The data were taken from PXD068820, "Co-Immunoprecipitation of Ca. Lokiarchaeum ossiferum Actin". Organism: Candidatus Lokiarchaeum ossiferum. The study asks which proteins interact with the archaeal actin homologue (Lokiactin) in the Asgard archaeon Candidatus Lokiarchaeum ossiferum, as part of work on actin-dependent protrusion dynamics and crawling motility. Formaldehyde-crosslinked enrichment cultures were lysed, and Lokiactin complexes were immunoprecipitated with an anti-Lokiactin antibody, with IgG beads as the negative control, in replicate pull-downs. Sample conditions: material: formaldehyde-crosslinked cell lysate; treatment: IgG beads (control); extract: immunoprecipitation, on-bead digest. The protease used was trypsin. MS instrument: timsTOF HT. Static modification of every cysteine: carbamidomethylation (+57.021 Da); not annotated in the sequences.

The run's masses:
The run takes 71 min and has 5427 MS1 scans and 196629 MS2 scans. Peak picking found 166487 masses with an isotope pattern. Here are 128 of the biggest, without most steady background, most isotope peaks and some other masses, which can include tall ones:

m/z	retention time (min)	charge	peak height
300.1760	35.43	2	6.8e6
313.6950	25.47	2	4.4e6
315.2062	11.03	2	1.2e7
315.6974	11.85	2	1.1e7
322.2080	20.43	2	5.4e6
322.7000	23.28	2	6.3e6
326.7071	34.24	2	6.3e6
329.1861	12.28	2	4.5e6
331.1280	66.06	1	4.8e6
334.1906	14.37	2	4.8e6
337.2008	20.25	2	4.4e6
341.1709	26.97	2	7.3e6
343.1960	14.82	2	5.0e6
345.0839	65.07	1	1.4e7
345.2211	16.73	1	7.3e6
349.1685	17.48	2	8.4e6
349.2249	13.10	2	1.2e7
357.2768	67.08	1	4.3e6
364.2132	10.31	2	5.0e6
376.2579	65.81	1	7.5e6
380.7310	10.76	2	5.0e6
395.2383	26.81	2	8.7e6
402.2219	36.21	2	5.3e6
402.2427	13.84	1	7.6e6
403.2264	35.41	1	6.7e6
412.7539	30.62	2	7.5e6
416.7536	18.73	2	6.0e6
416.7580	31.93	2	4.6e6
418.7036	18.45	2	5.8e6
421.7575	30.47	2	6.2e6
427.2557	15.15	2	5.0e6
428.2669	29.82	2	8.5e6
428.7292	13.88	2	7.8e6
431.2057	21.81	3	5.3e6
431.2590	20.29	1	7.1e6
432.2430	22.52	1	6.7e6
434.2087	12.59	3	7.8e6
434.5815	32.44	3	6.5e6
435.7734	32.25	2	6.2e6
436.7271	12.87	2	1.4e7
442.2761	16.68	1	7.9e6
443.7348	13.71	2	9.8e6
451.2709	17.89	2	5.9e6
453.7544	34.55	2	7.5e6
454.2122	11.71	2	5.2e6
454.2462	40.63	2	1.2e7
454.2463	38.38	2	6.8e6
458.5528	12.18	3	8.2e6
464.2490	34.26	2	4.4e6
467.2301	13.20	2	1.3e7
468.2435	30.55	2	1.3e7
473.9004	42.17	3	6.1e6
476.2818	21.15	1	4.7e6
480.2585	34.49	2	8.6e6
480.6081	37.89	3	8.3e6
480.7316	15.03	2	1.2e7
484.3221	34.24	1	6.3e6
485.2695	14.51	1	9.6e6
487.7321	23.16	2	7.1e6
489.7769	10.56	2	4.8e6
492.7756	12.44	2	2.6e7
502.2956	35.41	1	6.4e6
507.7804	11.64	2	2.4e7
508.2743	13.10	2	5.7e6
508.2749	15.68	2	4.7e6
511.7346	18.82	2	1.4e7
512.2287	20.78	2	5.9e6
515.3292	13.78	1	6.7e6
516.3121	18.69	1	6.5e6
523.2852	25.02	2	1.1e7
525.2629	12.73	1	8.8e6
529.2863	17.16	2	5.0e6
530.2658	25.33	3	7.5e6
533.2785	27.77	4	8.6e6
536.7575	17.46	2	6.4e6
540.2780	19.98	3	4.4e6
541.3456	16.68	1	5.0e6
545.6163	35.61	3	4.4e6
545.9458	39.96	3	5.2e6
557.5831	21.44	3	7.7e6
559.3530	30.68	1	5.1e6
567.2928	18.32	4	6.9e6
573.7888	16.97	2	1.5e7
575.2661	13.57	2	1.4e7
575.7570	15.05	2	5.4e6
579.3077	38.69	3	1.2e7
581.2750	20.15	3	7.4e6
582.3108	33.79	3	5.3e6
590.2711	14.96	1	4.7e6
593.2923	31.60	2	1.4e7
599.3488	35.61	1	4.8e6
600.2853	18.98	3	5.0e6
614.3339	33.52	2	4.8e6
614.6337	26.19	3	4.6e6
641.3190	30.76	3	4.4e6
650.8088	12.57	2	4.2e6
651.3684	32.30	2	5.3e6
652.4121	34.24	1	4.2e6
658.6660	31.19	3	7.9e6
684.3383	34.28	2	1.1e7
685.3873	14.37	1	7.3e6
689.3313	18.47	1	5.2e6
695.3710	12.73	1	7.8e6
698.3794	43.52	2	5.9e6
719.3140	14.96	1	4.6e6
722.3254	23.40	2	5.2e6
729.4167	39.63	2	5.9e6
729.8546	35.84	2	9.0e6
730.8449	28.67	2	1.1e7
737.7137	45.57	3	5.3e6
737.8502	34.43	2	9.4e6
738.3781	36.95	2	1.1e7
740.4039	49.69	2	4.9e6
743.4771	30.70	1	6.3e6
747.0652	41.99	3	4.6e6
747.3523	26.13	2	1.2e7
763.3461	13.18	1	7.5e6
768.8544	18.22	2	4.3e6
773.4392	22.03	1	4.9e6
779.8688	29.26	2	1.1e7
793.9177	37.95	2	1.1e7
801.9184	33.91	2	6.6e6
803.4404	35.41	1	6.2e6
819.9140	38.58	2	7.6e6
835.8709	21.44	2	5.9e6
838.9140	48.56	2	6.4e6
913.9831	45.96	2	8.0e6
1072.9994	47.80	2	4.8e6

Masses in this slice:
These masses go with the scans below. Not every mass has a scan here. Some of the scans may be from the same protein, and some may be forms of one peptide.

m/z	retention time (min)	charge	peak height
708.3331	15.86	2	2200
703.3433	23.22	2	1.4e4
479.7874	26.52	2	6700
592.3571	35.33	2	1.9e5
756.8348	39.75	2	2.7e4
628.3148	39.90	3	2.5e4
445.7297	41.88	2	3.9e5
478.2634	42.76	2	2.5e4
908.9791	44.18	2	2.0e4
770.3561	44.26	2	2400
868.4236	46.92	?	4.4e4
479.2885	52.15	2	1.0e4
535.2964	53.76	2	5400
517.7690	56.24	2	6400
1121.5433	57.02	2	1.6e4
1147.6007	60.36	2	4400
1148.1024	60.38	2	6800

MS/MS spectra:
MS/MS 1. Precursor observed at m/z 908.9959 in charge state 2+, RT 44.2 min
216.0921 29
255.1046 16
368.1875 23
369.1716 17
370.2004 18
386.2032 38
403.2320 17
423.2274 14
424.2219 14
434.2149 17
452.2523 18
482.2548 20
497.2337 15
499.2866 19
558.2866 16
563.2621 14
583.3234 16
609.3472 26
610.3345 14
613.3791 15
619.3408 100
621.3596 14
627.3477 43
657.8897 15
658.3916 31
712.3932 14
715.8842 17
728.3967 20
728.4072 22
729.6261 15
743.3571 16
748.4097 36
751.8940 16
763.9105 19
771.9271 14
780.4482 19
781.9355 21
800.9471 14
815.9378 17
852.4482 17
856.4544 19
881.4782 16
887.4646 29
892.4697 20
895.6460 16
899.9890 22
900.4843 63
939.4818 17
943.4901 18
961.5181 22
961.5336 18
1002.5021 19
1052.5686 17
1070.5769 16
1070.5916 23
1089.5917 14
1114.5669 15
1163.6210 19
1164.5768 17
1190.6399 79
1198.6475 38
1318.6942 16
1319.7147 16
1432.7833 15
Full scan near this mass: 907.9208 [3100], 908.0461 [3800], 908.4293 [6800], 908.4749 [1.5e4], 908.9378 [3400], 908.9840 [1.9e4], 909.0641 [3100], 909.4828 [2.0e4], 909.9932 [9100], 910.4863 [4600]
What each peak is:
619.3408  y5
1190.6399  y10
900.4843  prec-NH3 2+
627.3477  b6
1198.6475  b11
386.2032  b4
609.3472  b6-H2O
368.1875  b4-H2O
899.9890  prec-H2O 2+
482.2548  b5-NH3
728.3967  b7
499.2866  b5
856.4544  b8
961.5336  y8
1052.5686  b10-H2O
939.4818  b9-H2O
369.1716  b4-NH3
852.4482  y15 2+
1318.6942  y11
1070.5769  b10
1089.5917  y9
771.9271  y13-NH3 2+
423.2274  y3
Interpretation: IGSQLQTQTLQPVFEK, very strong
Protein: ATP-dependent endonuclease (NEF87_000455, A0ABY6HKX1)

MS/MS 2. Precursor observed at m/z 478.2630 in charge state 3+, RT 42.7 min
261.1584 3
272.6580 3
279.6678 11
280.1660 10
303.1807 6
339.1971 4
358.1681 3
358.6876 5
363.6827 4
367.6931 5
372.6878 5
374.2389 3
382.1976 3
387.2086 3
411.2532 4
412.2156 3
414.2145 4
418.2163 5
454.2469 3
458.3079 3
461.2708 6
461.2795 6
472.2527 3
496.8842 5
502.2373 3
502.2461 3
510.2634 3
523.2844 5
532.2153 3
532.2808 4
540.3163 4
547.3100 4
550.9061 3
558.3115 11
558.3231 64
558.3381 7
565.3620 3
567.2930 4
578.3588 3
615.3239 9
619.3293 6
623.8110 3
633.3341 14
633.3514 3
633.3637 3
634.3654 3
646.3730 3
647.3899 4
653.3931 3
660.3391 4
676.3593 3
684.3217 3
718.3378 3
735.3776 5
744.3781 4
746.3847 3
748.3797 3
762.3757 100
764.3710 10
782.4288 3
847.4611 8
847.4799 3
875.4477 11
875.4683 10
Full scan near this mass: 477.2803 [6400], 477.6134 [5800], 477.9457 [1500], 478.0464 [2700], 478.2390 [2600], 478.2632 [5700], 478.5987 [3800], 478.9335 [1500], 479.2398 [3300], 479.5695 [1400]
What each peak is:
762.3757  b6
558.3231  y5
633.3341  b5
279.6678  y5 2+
875.4683  b7
615.3239  b5-H2O
847.4611  a7
461.2708  y4
372.6878  b6-H2O 2+
540.3163  y5-H2O
660.3391  y11 2+
744.3781  b6-H2O
532.2808  b4
412.2156  int. PSIN
261.1584  y2
653.3931  y6-H2O
782.4288  y7-H2O
472.2527  prec-H2O 3+
374.2389  y3
Interpretation: IRFDTELPSINK, very strong
Protein: ATP-dependent endonuclease (NEF87_000455, A0ABY6HKX1)

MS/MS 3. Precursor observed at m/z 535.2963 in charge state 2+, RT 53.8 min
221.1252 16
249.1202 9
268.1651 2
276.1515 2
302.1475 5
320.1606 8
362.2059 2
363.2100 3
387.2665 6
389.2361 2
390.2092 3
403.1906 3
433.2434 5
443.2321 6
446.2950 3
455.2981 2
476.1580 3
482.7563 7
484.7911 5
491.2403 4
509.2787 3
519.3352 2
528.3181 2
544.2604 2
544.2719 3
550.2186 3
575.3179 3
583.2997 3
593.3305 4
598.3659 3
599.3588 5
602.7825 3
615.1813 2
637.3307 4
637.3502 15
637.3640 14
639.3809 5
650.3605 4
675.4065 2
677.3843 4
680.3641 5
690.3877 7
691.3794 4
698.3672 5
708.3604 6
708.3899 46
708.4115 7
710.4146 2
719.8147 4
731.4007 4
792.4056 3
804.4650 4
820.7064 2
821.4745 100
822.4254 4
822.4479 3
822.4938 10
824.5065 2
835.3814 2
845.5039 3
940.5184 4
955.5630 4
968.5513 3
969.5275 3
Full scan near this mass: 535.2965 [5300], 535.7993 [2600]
What each peak is:
821.4745  y7
708.3899  y6
221.1252  a2
637.3502  y5
249.1202  b2
320.1606  int. ATF
690.3877  y6-H2O
433.2434  b4
302.1475  int. ATF-H2O
804.4650  y7-NH3
691.3794  y6-NH3
968.5513  y8
389.2361  y3
276.1515  y2
362.2059  b3
Interpretation: TFLATFLEK, strong
Protein: ATP-dependent endonuclease (NEF87_000455, A0ABY6HKX1)

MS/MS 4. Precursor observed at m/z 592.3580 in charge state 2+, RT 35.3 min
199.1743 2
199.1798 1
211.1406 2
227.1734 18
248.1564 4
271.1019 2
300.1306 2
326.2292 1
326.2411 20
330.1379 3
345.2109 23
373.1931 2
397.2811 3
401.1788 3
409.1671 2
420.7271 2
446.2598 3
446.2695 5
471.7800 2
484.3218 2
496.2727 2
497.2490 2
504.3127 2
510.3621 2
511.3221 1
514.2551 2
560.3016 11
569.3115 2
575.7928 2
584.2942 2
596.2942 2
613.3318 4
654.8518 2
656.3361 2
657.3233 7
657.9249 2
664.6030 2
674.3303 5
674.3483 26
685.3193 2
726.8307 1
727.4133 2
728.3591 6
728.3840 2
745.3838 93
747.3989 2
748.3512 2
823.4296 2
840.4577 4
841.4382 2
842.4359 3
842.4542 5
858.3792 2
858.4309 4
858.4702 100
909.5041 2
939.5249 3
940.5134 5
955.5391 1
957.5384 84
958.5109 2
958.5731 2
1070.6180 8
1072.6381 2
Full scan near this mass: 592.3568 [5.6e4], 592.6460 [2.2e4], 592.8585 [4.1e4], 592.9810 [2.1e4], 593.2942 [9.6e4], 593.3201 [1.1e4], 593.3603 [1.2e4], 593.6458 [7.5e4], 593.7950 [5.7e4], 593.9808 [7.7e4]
What each peak is:
858.4702  y8
745.3838  y7
957.5384  y9
674.3483  y6
345.2109  y3
326.2411  b3
227.1734  b2
560.3016  y5
1070.6180  y10
657.3233  y6-NH3
728.3591  y7-NH3
940.5134  y9-NH3
840.4577  y8-H2O
248.1564  y2
401.1788  int. ANNT
397.2811  int. LVLA
939.5249  y9-H2O
446.2598  y4
330.1379  int. NNT
842.4359  y8-NH3 M+1
841.4382  y8-NH3
373.1931  y7 2+
656.3361  y6-H2O
300.1306  int. ANN
510.3621  b5
420.7271  y8-H2O 2+
199.1798  a2
Interpretation: LLVLANNTPTK, very strong
Protein: 50S ribosomal protein L30e (NEF87_001571, A0ABY6HRV4)

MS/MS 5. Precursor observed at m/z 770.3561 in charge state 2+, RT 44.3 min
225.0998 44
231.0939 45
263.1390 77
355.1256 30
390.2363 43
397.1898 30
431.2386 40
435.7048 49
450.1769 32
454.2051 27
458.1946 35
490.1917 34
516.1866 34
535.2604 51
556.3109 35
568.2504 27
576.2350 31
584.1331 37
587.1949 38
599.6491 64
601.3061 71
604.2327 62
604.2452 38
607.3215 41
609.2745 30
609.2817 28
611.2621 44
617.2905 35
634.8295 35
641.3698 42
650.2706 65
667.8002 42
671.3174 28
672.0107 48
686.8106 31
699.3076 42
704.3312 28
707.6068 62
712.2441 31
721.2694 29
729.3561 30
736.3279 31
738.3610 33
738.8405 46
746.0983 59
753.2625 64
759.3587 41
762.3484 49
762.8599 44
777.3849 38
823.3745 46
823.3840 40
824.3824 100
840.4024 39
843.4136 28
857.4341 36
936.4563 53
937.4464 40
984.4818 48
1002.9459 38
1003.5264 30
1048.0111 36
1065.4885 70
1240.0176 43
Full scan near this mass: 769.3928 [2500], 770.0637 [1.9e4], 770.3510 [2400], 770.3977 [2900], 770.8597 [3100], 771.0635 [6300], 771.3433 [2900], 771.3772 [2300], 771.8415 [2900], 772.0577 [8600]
What each peak is:
263.1390  y2
1065.4885  y10
604.2327  b5
936.4563  y9
823.3745  y8
699.3076  b6-H2O
617.2905  y11-H2O 2+
576.2350  a5
Interpretation: NSSWELGASCGKPF, moderate
Protein: 50S ribosomal protein L30e (NEF87_001571, A0ABY6HRV4), if the peptide is right

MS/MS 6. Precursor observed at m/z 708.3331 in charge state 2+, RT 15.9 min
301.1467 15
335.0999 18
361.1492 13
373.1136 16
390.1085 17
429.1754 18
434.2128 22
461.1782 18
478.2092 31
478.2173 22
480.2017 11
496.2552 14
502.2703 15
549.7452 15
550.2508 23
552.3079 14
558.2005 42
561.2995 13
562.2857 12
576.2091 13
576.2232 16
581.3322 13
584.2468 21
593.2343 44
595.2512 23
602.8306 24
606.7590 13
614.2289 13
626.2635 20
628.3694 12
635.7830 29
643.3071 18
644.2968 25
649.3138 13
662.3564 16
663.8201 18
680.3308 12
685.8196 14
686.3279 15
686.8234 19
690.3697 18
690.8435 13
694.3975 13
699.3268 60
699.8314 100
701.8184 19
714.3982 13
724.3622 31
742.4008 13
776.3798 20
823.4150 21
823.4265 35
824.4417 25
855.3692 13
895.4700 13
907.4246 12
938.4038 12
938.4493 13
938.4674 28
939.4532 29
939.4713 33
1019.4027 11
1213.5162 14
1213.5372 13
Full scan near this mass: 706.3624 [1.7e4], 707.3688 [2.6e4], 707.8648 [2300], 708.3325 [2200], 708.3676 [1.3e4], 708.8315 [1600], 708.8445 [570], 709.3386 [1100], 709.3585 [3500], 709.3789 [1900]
What each peak is:
699.8314  prec-NH3 2+
699.3268  prec-H2O 2+
593.2343  y5
823.4265  b7
478.2092  y4
724.3622  b6
626.2635  b11-H2O 2+
461.1782  y4-NH3
390.1085  int. DCN
301.1467  y3-NH3
549.7452  b9 2+
561.2995  b5
606.7590  b10 2+
855.3692  y7
938.4493  b8
576.2091  y5-NH3
938.4038  y8-H2O
Interpretation: RTTTTYVDCNGK, very strong
Protein: ATP-dependent endonuclease (NEF87_000455, A0ABY6HKX1)

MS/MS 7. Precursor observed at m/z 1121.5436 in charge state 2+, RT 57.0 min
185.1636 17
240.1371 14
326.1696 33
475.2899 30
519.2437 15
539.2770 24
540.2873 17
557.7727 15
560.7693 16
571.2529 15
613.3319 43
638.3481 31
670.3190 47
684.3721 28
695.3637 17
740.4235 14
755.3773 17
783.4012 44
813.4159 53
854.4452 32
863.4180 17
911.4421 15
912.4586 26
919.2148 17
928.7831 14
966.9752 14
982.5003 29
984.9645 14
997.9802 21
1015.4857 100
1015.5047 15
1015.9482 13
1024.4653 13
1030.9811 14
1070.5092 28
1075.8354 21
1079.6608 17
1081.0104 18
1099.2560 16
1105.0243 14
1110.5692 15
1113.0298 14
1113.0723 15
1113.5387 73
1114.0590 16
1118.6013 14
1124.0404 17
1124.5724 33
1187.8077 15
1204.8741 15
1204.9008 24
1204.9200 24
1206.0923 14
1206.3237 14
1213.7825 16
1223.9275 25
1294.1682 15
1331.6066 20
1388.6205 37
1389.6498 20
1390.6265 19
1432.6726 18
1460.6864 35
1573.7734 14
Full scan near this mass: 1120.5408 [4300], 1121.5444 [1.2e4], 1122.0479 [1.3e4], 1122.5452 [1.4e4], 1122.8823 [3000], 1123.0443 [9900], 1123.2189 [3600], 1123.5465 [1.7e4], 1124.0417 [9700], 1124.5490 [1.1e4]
What each peak is:
670.3190  b6
783.4012  b7
1388.6205  y12
326.1696  int. PLD
854.4452  b8
638.3481  y5
475.2899  y4
982.5003  b10
539.2770  b5
1331.6066  y11
1113.0298  prec-NH3 2+
Interpretation: VNPLDMIAGANEDTYYQVTK, strong
Protein: Acetate--CoA ligase [ADP-forming] II subunit alpha (NEF87_005013, A0ABY6HYW5)

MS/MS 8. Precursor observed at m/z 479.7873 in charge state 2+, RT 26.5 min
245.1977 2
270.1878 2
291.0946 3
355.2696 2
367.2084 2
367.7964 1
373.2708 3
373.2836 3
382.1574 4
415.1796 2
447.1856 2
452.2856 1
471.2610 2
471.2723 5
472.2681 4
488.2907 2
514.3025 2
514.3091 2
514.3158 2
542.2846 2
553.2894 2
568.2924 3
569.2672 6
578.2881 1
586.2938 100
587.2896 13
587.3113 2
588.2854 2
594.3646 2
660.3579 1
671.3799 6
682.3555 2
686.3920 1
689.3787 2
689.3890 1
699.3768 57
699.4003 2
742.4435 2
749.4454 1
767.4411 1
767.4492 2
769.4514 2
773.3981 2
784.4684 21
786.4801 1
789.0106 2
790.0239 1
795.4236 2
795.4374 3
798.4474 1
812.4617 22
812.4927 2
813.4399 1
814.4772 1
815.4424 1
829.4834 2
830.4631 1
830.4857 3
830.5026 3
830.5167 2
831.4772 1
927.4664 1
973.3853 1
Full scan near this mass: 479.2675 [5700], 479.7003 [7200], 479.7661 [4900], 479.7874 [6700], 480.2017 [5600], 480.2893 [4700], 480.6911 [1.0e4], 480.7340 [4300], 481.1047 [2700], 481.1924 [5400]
What each peak is:
586.2938  b5
699.3768  b6
812.4617  b7
784.4684  y7-H2O
671.3799  y6-H2O
569.2672  b5-NH3
471.2723  b4
568.2924  b5-H2O
795.4374  b7-NH3
373.2836  y3
270.1878  b2
355.2696  y3-H2O
682.3555  b6-NH3
689.3787  y6
Interpretation: RLSNDLLK, moderate
Protein: ATP-dependent endonuclease (NEF87_000455, A0ABY6HKX1), if the peptide is right

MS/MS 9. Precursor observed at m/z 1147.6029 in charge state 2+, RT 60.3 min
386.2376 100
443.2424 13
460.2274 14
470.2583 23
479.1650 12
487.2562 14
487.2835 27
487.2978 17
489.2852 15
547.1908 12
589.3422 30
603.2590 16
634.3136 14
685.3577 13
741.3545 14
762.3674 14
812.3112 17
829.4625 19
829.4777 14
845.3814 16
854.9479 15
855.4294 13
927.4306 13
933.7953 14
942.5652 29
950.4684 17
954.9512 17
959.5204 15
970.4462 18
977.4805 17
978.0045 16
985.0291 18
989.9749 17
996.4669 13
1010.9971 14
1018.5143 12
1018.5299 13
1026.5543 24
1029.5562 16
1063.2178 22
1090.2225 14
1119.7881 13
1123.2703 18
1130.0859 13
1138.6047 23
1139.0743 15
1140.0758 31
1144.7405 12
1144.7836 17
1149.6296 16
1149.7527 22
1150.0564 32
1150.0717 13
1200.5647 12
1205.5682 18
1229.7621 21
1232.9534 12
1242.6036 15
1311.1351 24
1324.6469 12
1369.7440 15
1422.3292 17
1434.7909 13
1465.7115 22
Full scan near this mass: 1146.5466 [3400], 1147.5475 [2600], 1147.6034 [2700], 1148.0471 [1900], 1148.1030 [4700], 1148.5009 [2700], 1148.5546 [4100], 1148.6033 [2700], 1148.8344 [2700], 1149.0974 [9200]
What each peak is:
386.2376  y4
942.5652  y9
487.2835  y5
1026.5543  y18 2+
1138.6047  prec-H2O 2+
470.2583  b4
1465.7115  b12
1369.7440  y13
1139.0743  prec-NH3 2+
829.4777  y8
762.3674  b6
996.4669  b8
Interpretation: IEVQYEYAQDLIQLTTPAAK, strong
Protein: ATP-dependent endonuclease (NEF87_000455, A0ABY6HKX1)

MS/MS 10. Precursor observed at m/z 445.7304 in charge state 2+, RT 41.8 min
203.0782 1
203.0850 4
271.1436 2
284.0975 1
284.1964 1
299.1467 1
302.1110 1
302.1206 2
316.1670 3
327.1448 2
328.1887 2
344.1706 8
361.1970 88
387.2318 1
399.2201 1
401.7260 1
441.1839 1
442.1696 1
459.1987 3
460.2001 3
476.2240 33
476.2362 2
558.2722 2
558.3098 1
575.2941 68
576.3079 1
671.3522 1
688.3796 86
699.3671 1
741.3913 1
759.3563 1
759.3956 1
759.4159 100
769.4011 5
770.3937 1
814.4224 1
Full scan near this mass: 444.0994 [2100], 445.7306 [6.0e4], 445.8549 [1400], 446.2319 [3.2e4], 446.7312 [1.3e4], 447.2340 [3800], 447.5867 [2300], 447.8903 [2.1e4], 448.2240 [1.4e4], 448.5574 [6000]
What each peak is: -
Interpretation: none found

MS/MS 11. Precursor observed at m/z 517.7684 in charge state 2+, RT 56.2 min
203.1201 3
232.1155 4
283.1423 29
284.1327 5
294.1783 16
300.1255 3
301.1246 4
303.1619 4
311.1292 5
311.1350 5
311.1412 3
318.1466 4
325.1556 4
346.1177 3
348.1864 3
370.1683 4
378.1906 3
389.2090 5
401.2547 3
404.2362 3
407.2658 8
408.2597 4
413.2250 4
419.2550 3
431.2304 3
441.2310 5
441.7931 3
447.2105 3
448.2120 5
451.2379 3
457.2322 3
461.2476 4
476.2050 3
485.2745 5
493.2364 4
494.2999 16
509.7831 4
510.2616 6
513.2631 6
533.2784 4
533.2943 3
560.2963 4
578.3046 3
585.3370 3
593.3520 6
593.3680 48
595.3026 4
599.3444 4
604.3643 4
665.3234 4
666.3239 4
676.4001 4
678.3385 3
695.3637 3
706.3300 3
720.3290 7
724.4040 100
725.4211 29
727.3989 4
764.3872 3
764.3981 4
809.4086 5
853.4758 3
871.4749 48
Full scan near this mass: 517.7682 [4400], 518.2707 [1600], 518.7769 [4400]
What each peak is:
724.4040  y6
593.3680  y5
871.4749  y7
283.1423  a2
494.2999  y4
294.1783  y2
407.2658  y3
318.1466  int. MVS
311.1412  b2
853.4758  y7-H2O
431.2304  int. MVSL
Interpretation: YFMVSLFK, strong
Protein: ATP-dependent endonuclease (NEF87_000455, A0ABY6HKX1)

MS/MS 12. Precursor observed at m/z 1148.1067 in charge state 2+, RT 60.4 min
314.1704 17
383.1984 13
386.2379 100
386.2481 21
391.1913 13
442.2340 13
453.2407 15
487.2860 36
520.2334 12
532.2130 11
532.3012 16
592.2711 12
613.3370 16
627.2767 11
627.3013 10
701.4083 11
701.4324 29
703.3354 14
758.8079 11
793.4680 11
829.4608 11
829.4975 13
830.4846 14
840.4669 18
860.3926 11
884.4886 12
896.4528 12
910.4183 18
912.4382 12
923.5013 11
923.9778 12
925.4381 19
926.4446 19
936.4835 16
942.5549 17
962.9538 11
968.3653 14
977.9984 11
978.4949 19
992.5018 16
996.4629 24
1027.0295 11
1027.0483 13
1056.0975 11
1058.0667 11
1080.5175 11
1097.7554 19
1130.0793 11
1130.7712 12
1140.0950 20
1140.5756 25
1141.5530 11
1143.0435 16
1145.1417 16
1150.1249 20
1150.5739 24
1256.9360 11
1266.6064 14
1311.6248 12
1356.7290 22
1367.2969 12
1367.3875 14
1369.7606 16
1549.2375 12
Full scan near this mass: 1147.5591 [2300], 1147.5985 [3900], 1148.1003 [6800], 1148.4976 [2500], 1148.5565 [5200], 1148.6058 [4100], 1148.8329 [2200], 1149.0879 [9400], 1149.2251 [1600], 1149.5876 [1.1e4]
What each peak is:
386.2379  y4
487.2860  y5
996.4629  b8
942.5549  y9
1369.7606  y13
701.4083  y7
Interpretation: IEVQYEYAQDLIQLTTPAAK as its M+1 isotope, strong
Protein: ATP-dependent endonuclease (NEF87_000455, A0ABY6HKX1)

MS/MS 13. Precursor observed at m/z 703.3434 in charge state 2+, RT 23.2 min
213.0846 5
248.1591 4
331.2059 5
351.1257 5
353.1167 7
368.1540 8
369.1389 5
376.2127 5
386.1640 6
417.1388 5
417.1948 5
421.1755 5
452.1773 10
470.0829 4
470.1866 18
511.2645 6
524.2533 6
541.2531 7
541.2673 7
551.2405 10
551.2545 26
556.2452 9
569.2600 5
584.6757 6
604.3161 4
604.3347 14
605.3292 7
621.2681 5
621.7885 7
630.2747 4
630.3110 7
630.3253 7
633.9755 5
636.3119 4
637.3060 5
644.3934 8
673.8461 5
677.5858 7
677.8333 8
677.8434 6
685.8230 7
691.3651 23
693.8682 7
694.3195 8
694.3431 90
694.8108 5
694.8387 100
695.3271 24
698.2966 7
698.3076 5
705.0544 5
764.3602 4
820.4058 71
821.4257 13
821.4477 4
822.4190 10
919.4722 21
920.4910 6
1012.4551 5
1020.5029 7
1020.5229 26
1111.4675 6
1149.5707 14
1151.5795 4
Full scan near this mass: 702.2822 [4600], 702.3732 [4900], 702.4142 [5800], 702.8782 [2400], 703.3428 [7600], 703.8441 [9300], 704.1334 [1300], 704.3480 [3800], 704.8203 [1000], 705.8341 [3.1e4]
What each peak is:
694.8387  prec-NH3 2+
694.3431  prec-H2O 2+
820.4058  y7
1020.5229  y9
691.3651  y6
919.4722  y8
470.1866  b4-NH3
604.3347  y5
1149.5707  y10
368.1540  b3-H2O
698.2966  b6-NH3
630.3110  y11-H2O 2+
386.1640  b3
569.2600  b5-NH3
1012.4551  b9-H2O
369.1389  b3-NH3
376.2127  y3
248.1591  y2
Interpretation: QQETVESDIQTK, very strong
Protein: ATP-dependent endonuclease (NEF87_000455, A0ABY6HKX1)

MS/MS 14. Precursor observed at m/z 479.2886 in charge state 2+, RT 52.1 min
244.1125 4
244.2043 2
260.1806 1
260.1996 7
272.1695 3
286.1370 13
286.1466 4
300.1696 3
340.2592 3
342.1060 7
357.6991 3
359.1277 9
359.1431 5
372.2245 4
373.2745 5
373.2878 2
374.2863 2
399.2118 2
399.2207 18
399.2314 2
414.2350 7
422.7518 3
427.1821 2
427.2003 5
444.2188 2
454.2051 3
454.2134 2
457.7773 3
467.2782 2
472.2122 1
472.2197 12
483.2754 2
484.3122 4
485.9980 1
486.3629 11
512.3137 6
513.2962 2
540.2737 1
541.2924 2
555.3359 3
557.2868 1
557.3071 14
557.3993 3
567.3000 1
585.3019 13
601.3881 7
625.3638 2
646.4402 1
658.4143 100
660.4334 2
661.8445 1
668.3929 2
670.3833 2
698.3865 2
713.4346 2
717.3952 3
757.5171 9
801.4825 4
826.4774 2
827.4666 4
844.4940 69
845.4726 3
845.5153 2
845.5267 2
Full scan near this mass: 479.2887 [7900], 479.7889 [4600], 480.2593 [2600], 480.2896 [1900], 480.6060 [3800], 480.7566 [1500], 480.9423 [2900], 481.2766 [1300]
What each peak is:
658.4143  y6
844.4940  y7
399.2207  int. GDIL
557.3071  a5
286.1370  int. GDI
585.3019  b5
472.2197  b4
486.3629  y4
601.3881  y5
414.2350  y7-NH3 2+
260.1996  y2
373.2745  y3
827.4666  y7-NH3
422.7518  y7 2+
300.1696  b2
340.2592  int. ILL
454.2051  b4-H2O
698.3865  b6
826.4774  y7-H2O
567.3000  b5-H2O
Interpretation: IWGDILLK, very strong
Protein: ATP-dependent endonuclease (NEF87_000455, A0ABY6HKX1)

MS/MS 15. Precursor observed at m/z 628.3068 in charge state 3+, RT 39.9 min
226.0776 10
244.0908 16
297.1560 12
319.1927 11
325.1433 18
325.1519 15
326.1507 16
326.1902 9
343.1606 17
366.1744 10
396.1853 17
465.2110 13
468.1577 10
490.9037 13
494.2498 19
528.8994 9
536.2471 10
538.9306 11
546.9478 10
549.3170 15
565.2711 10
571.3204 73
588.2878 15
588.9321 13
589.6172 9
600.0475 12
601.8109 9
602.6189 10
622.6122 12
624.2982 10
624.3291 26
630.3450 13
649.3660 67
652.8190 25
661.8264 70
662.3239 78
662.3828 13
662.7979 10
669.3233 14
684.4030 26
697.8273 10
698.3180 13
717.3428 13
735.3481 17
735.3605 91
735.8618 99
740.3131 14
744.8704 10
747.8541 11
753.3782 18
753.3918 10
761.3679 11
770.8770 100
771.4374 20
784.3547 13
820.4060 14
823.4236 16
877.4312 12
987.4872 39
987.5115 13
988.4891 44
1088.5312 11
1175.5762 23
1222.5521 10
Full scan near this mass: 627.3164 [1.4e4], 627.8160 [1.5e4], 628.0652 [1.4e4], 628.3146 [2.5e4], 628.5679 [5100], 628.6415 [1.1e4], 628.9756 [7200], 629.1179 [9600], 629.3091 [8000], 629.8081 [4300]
What each peak is:
770.8770  y14 2+
735.8618  y13 2+ M+1
735.3605  y13 2+
662.3239  y12 2+ M+1
661.8264  y12 2+
988.4891  y9 M+1
987.4872  y9
624.3291  y6
652.8190  y12-H2O 2+
1175.5762  y11
494.2498  y9 2+
753.3782  y7
343.1606  b3
396.1853  b4-H2O
244.0908  b2
325.1519  b3-H2O
588.2878  y11 2+
820.4060  y15 2+
465.2110  int. TPHE
877.4312  y16 2+
1088.5312  y10
319.1927  y3
Interpretation: ENVAFFSTPHEAAYATK, very strong
Protein: Acetate--CoA ligase [ADP-forming] II subunit alpha (NEF87_005013, A0ABY6HYW5)

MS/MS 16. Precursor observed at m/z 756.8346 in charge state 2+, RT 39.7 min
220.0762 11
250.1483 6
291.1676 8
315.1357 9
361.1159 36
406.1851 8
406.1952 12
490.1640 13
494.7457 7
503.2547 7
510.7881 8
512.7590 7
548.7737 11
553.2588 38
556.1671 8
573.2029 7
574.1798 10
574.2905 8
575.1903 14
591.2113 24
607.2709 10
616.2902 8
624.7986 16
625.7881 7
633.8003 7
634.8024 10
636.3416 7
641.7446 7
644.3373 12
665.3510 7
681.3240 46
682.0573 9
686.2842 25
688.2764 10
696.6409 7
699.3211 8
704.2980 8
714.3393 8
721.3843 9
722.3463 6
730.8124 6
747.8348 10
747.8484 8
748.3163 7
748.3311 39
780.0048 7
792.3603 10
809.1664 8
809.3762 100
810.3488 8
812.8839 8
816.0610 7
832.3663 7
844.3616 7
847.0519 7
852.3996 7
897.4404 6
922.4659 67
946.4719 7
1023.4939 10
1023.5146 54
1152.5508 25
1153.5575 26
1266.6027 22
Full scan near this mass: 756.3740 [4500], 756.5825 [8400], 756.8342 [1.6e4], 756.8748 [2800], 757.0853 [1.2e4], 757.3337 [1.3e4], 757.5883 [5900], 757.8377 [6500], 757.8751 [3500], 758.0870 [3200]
What each peak is:
809.3762  y7
922.4659  y8
1023.5146  y9
681.3240  y6
553.2588  y5
361.1159  b3
1153.5575  y10 M+1
686.2842  b6-H2O
1152.5508  y10
591.2113  b5
1266.6027  y11
624.7986  y11-H2O 2+
490.1640  b4
406.1952  y4
747.8348  prec-H2O 2+
574.1798  b5-NH3
792.3603  y7-NH3
291.1676  y3
699.3211  y12 2+
704.2980  b6
748.3163  prec-NH3 2+
832.3663  b7
573.2029  b5-H2O
633.8003  y11 2+
503.2547  y9-H2O 2+
Interpretation: DMNETLQQFDGSK, very strong
Protein: ATP-dependent endonuclease (NEF87_000455, A0ABY6HKX1)

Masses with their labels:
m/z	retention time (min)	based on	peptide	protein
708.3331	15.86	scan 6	RTTTTYVDCNGK	ATP-dependent endonuclease (A0ABY6HKX1)
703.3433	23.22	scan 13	QQETVESDIQTK	ATP-dependent endonuclease (A0ABY6HKX1)
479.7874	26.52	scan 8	RLSNDLLK (uncertain)	ATP-dependent endonuclease (A0ABY6HKX1), if the peptide is right
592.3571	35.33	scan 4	LLVLANNTPTK	50S ribosomal protein L30e (A0ABY6HRV4)
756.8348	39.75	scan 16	DMNETLQQFDGSK	ATP-dependent endonuclease (A0ABY6HKX1)
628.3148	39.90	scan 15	ENVAFFSTPHEAAYATK	Acetate--CoA ligase [ADP-forming] II subunit alpha (A0ABY6HYW5)
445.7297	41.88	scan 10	no label	-
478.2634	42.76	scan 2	IRFDTELPSINK	ATP-dependent endonuclease (A0ABY6HKX1)
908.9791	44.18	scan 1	IGSQLQTQTLQPVFEK	ATP-dependent endonuclease (A0ABY6HKX1)
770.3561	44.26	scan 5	NSSWELGASCGKPF (uncertain)	50S ribosomal protein L30e (A0ABY6HRV4), if the peptide is right
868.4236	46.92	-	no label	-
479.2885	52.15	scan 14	IWGDILLK	ATP-dependent endonuclease (A0ABY6HKX1)
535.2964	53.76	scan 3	TFLATFLEK	ATP-dependent endonuclease (A0ABY6HKX1)
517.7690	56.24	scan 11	YFMVSLFK	ATP-dependent endonuclease (A0ABY6HKX1)
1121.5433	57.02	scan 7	VNPLDMIAGANEDTYYQVTK	Acetate--CoA ligase [ADP-forming] II subunit alpha (A0ABY6HYW5)
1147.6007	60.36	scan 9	IEVQYEYAQDLIQLTTPAAK	ATP-dependent endonuclease (A0ABY6HKX1)
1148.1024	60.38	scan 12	IEVQYEYAQDLIQLTTPAAK as its M+1 isotope	ATP-dependent endonuclease (A0ABY6HKX1)

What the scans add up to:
- Scans 1, 2, 3, 6, 9, 11, 12, 13, 14 and 16: 9 peptides of ATP-dependent endonuclease (NEF87_000455, A0ABY6HKX1). These scans cover residues 109-128, 157-165, 290-314, 342-369, 443-458 and 530-541 of its 660 residues. Scan 8 may belong here too.
- Scans 7 and 15: 2 peptides of Acetate--CoA ligase [ADP-forming] II subunit alpha (NEF87_005013, A0ABY6HYW5). These scans cover residues 345-364 and 429-445 of its 456 residues.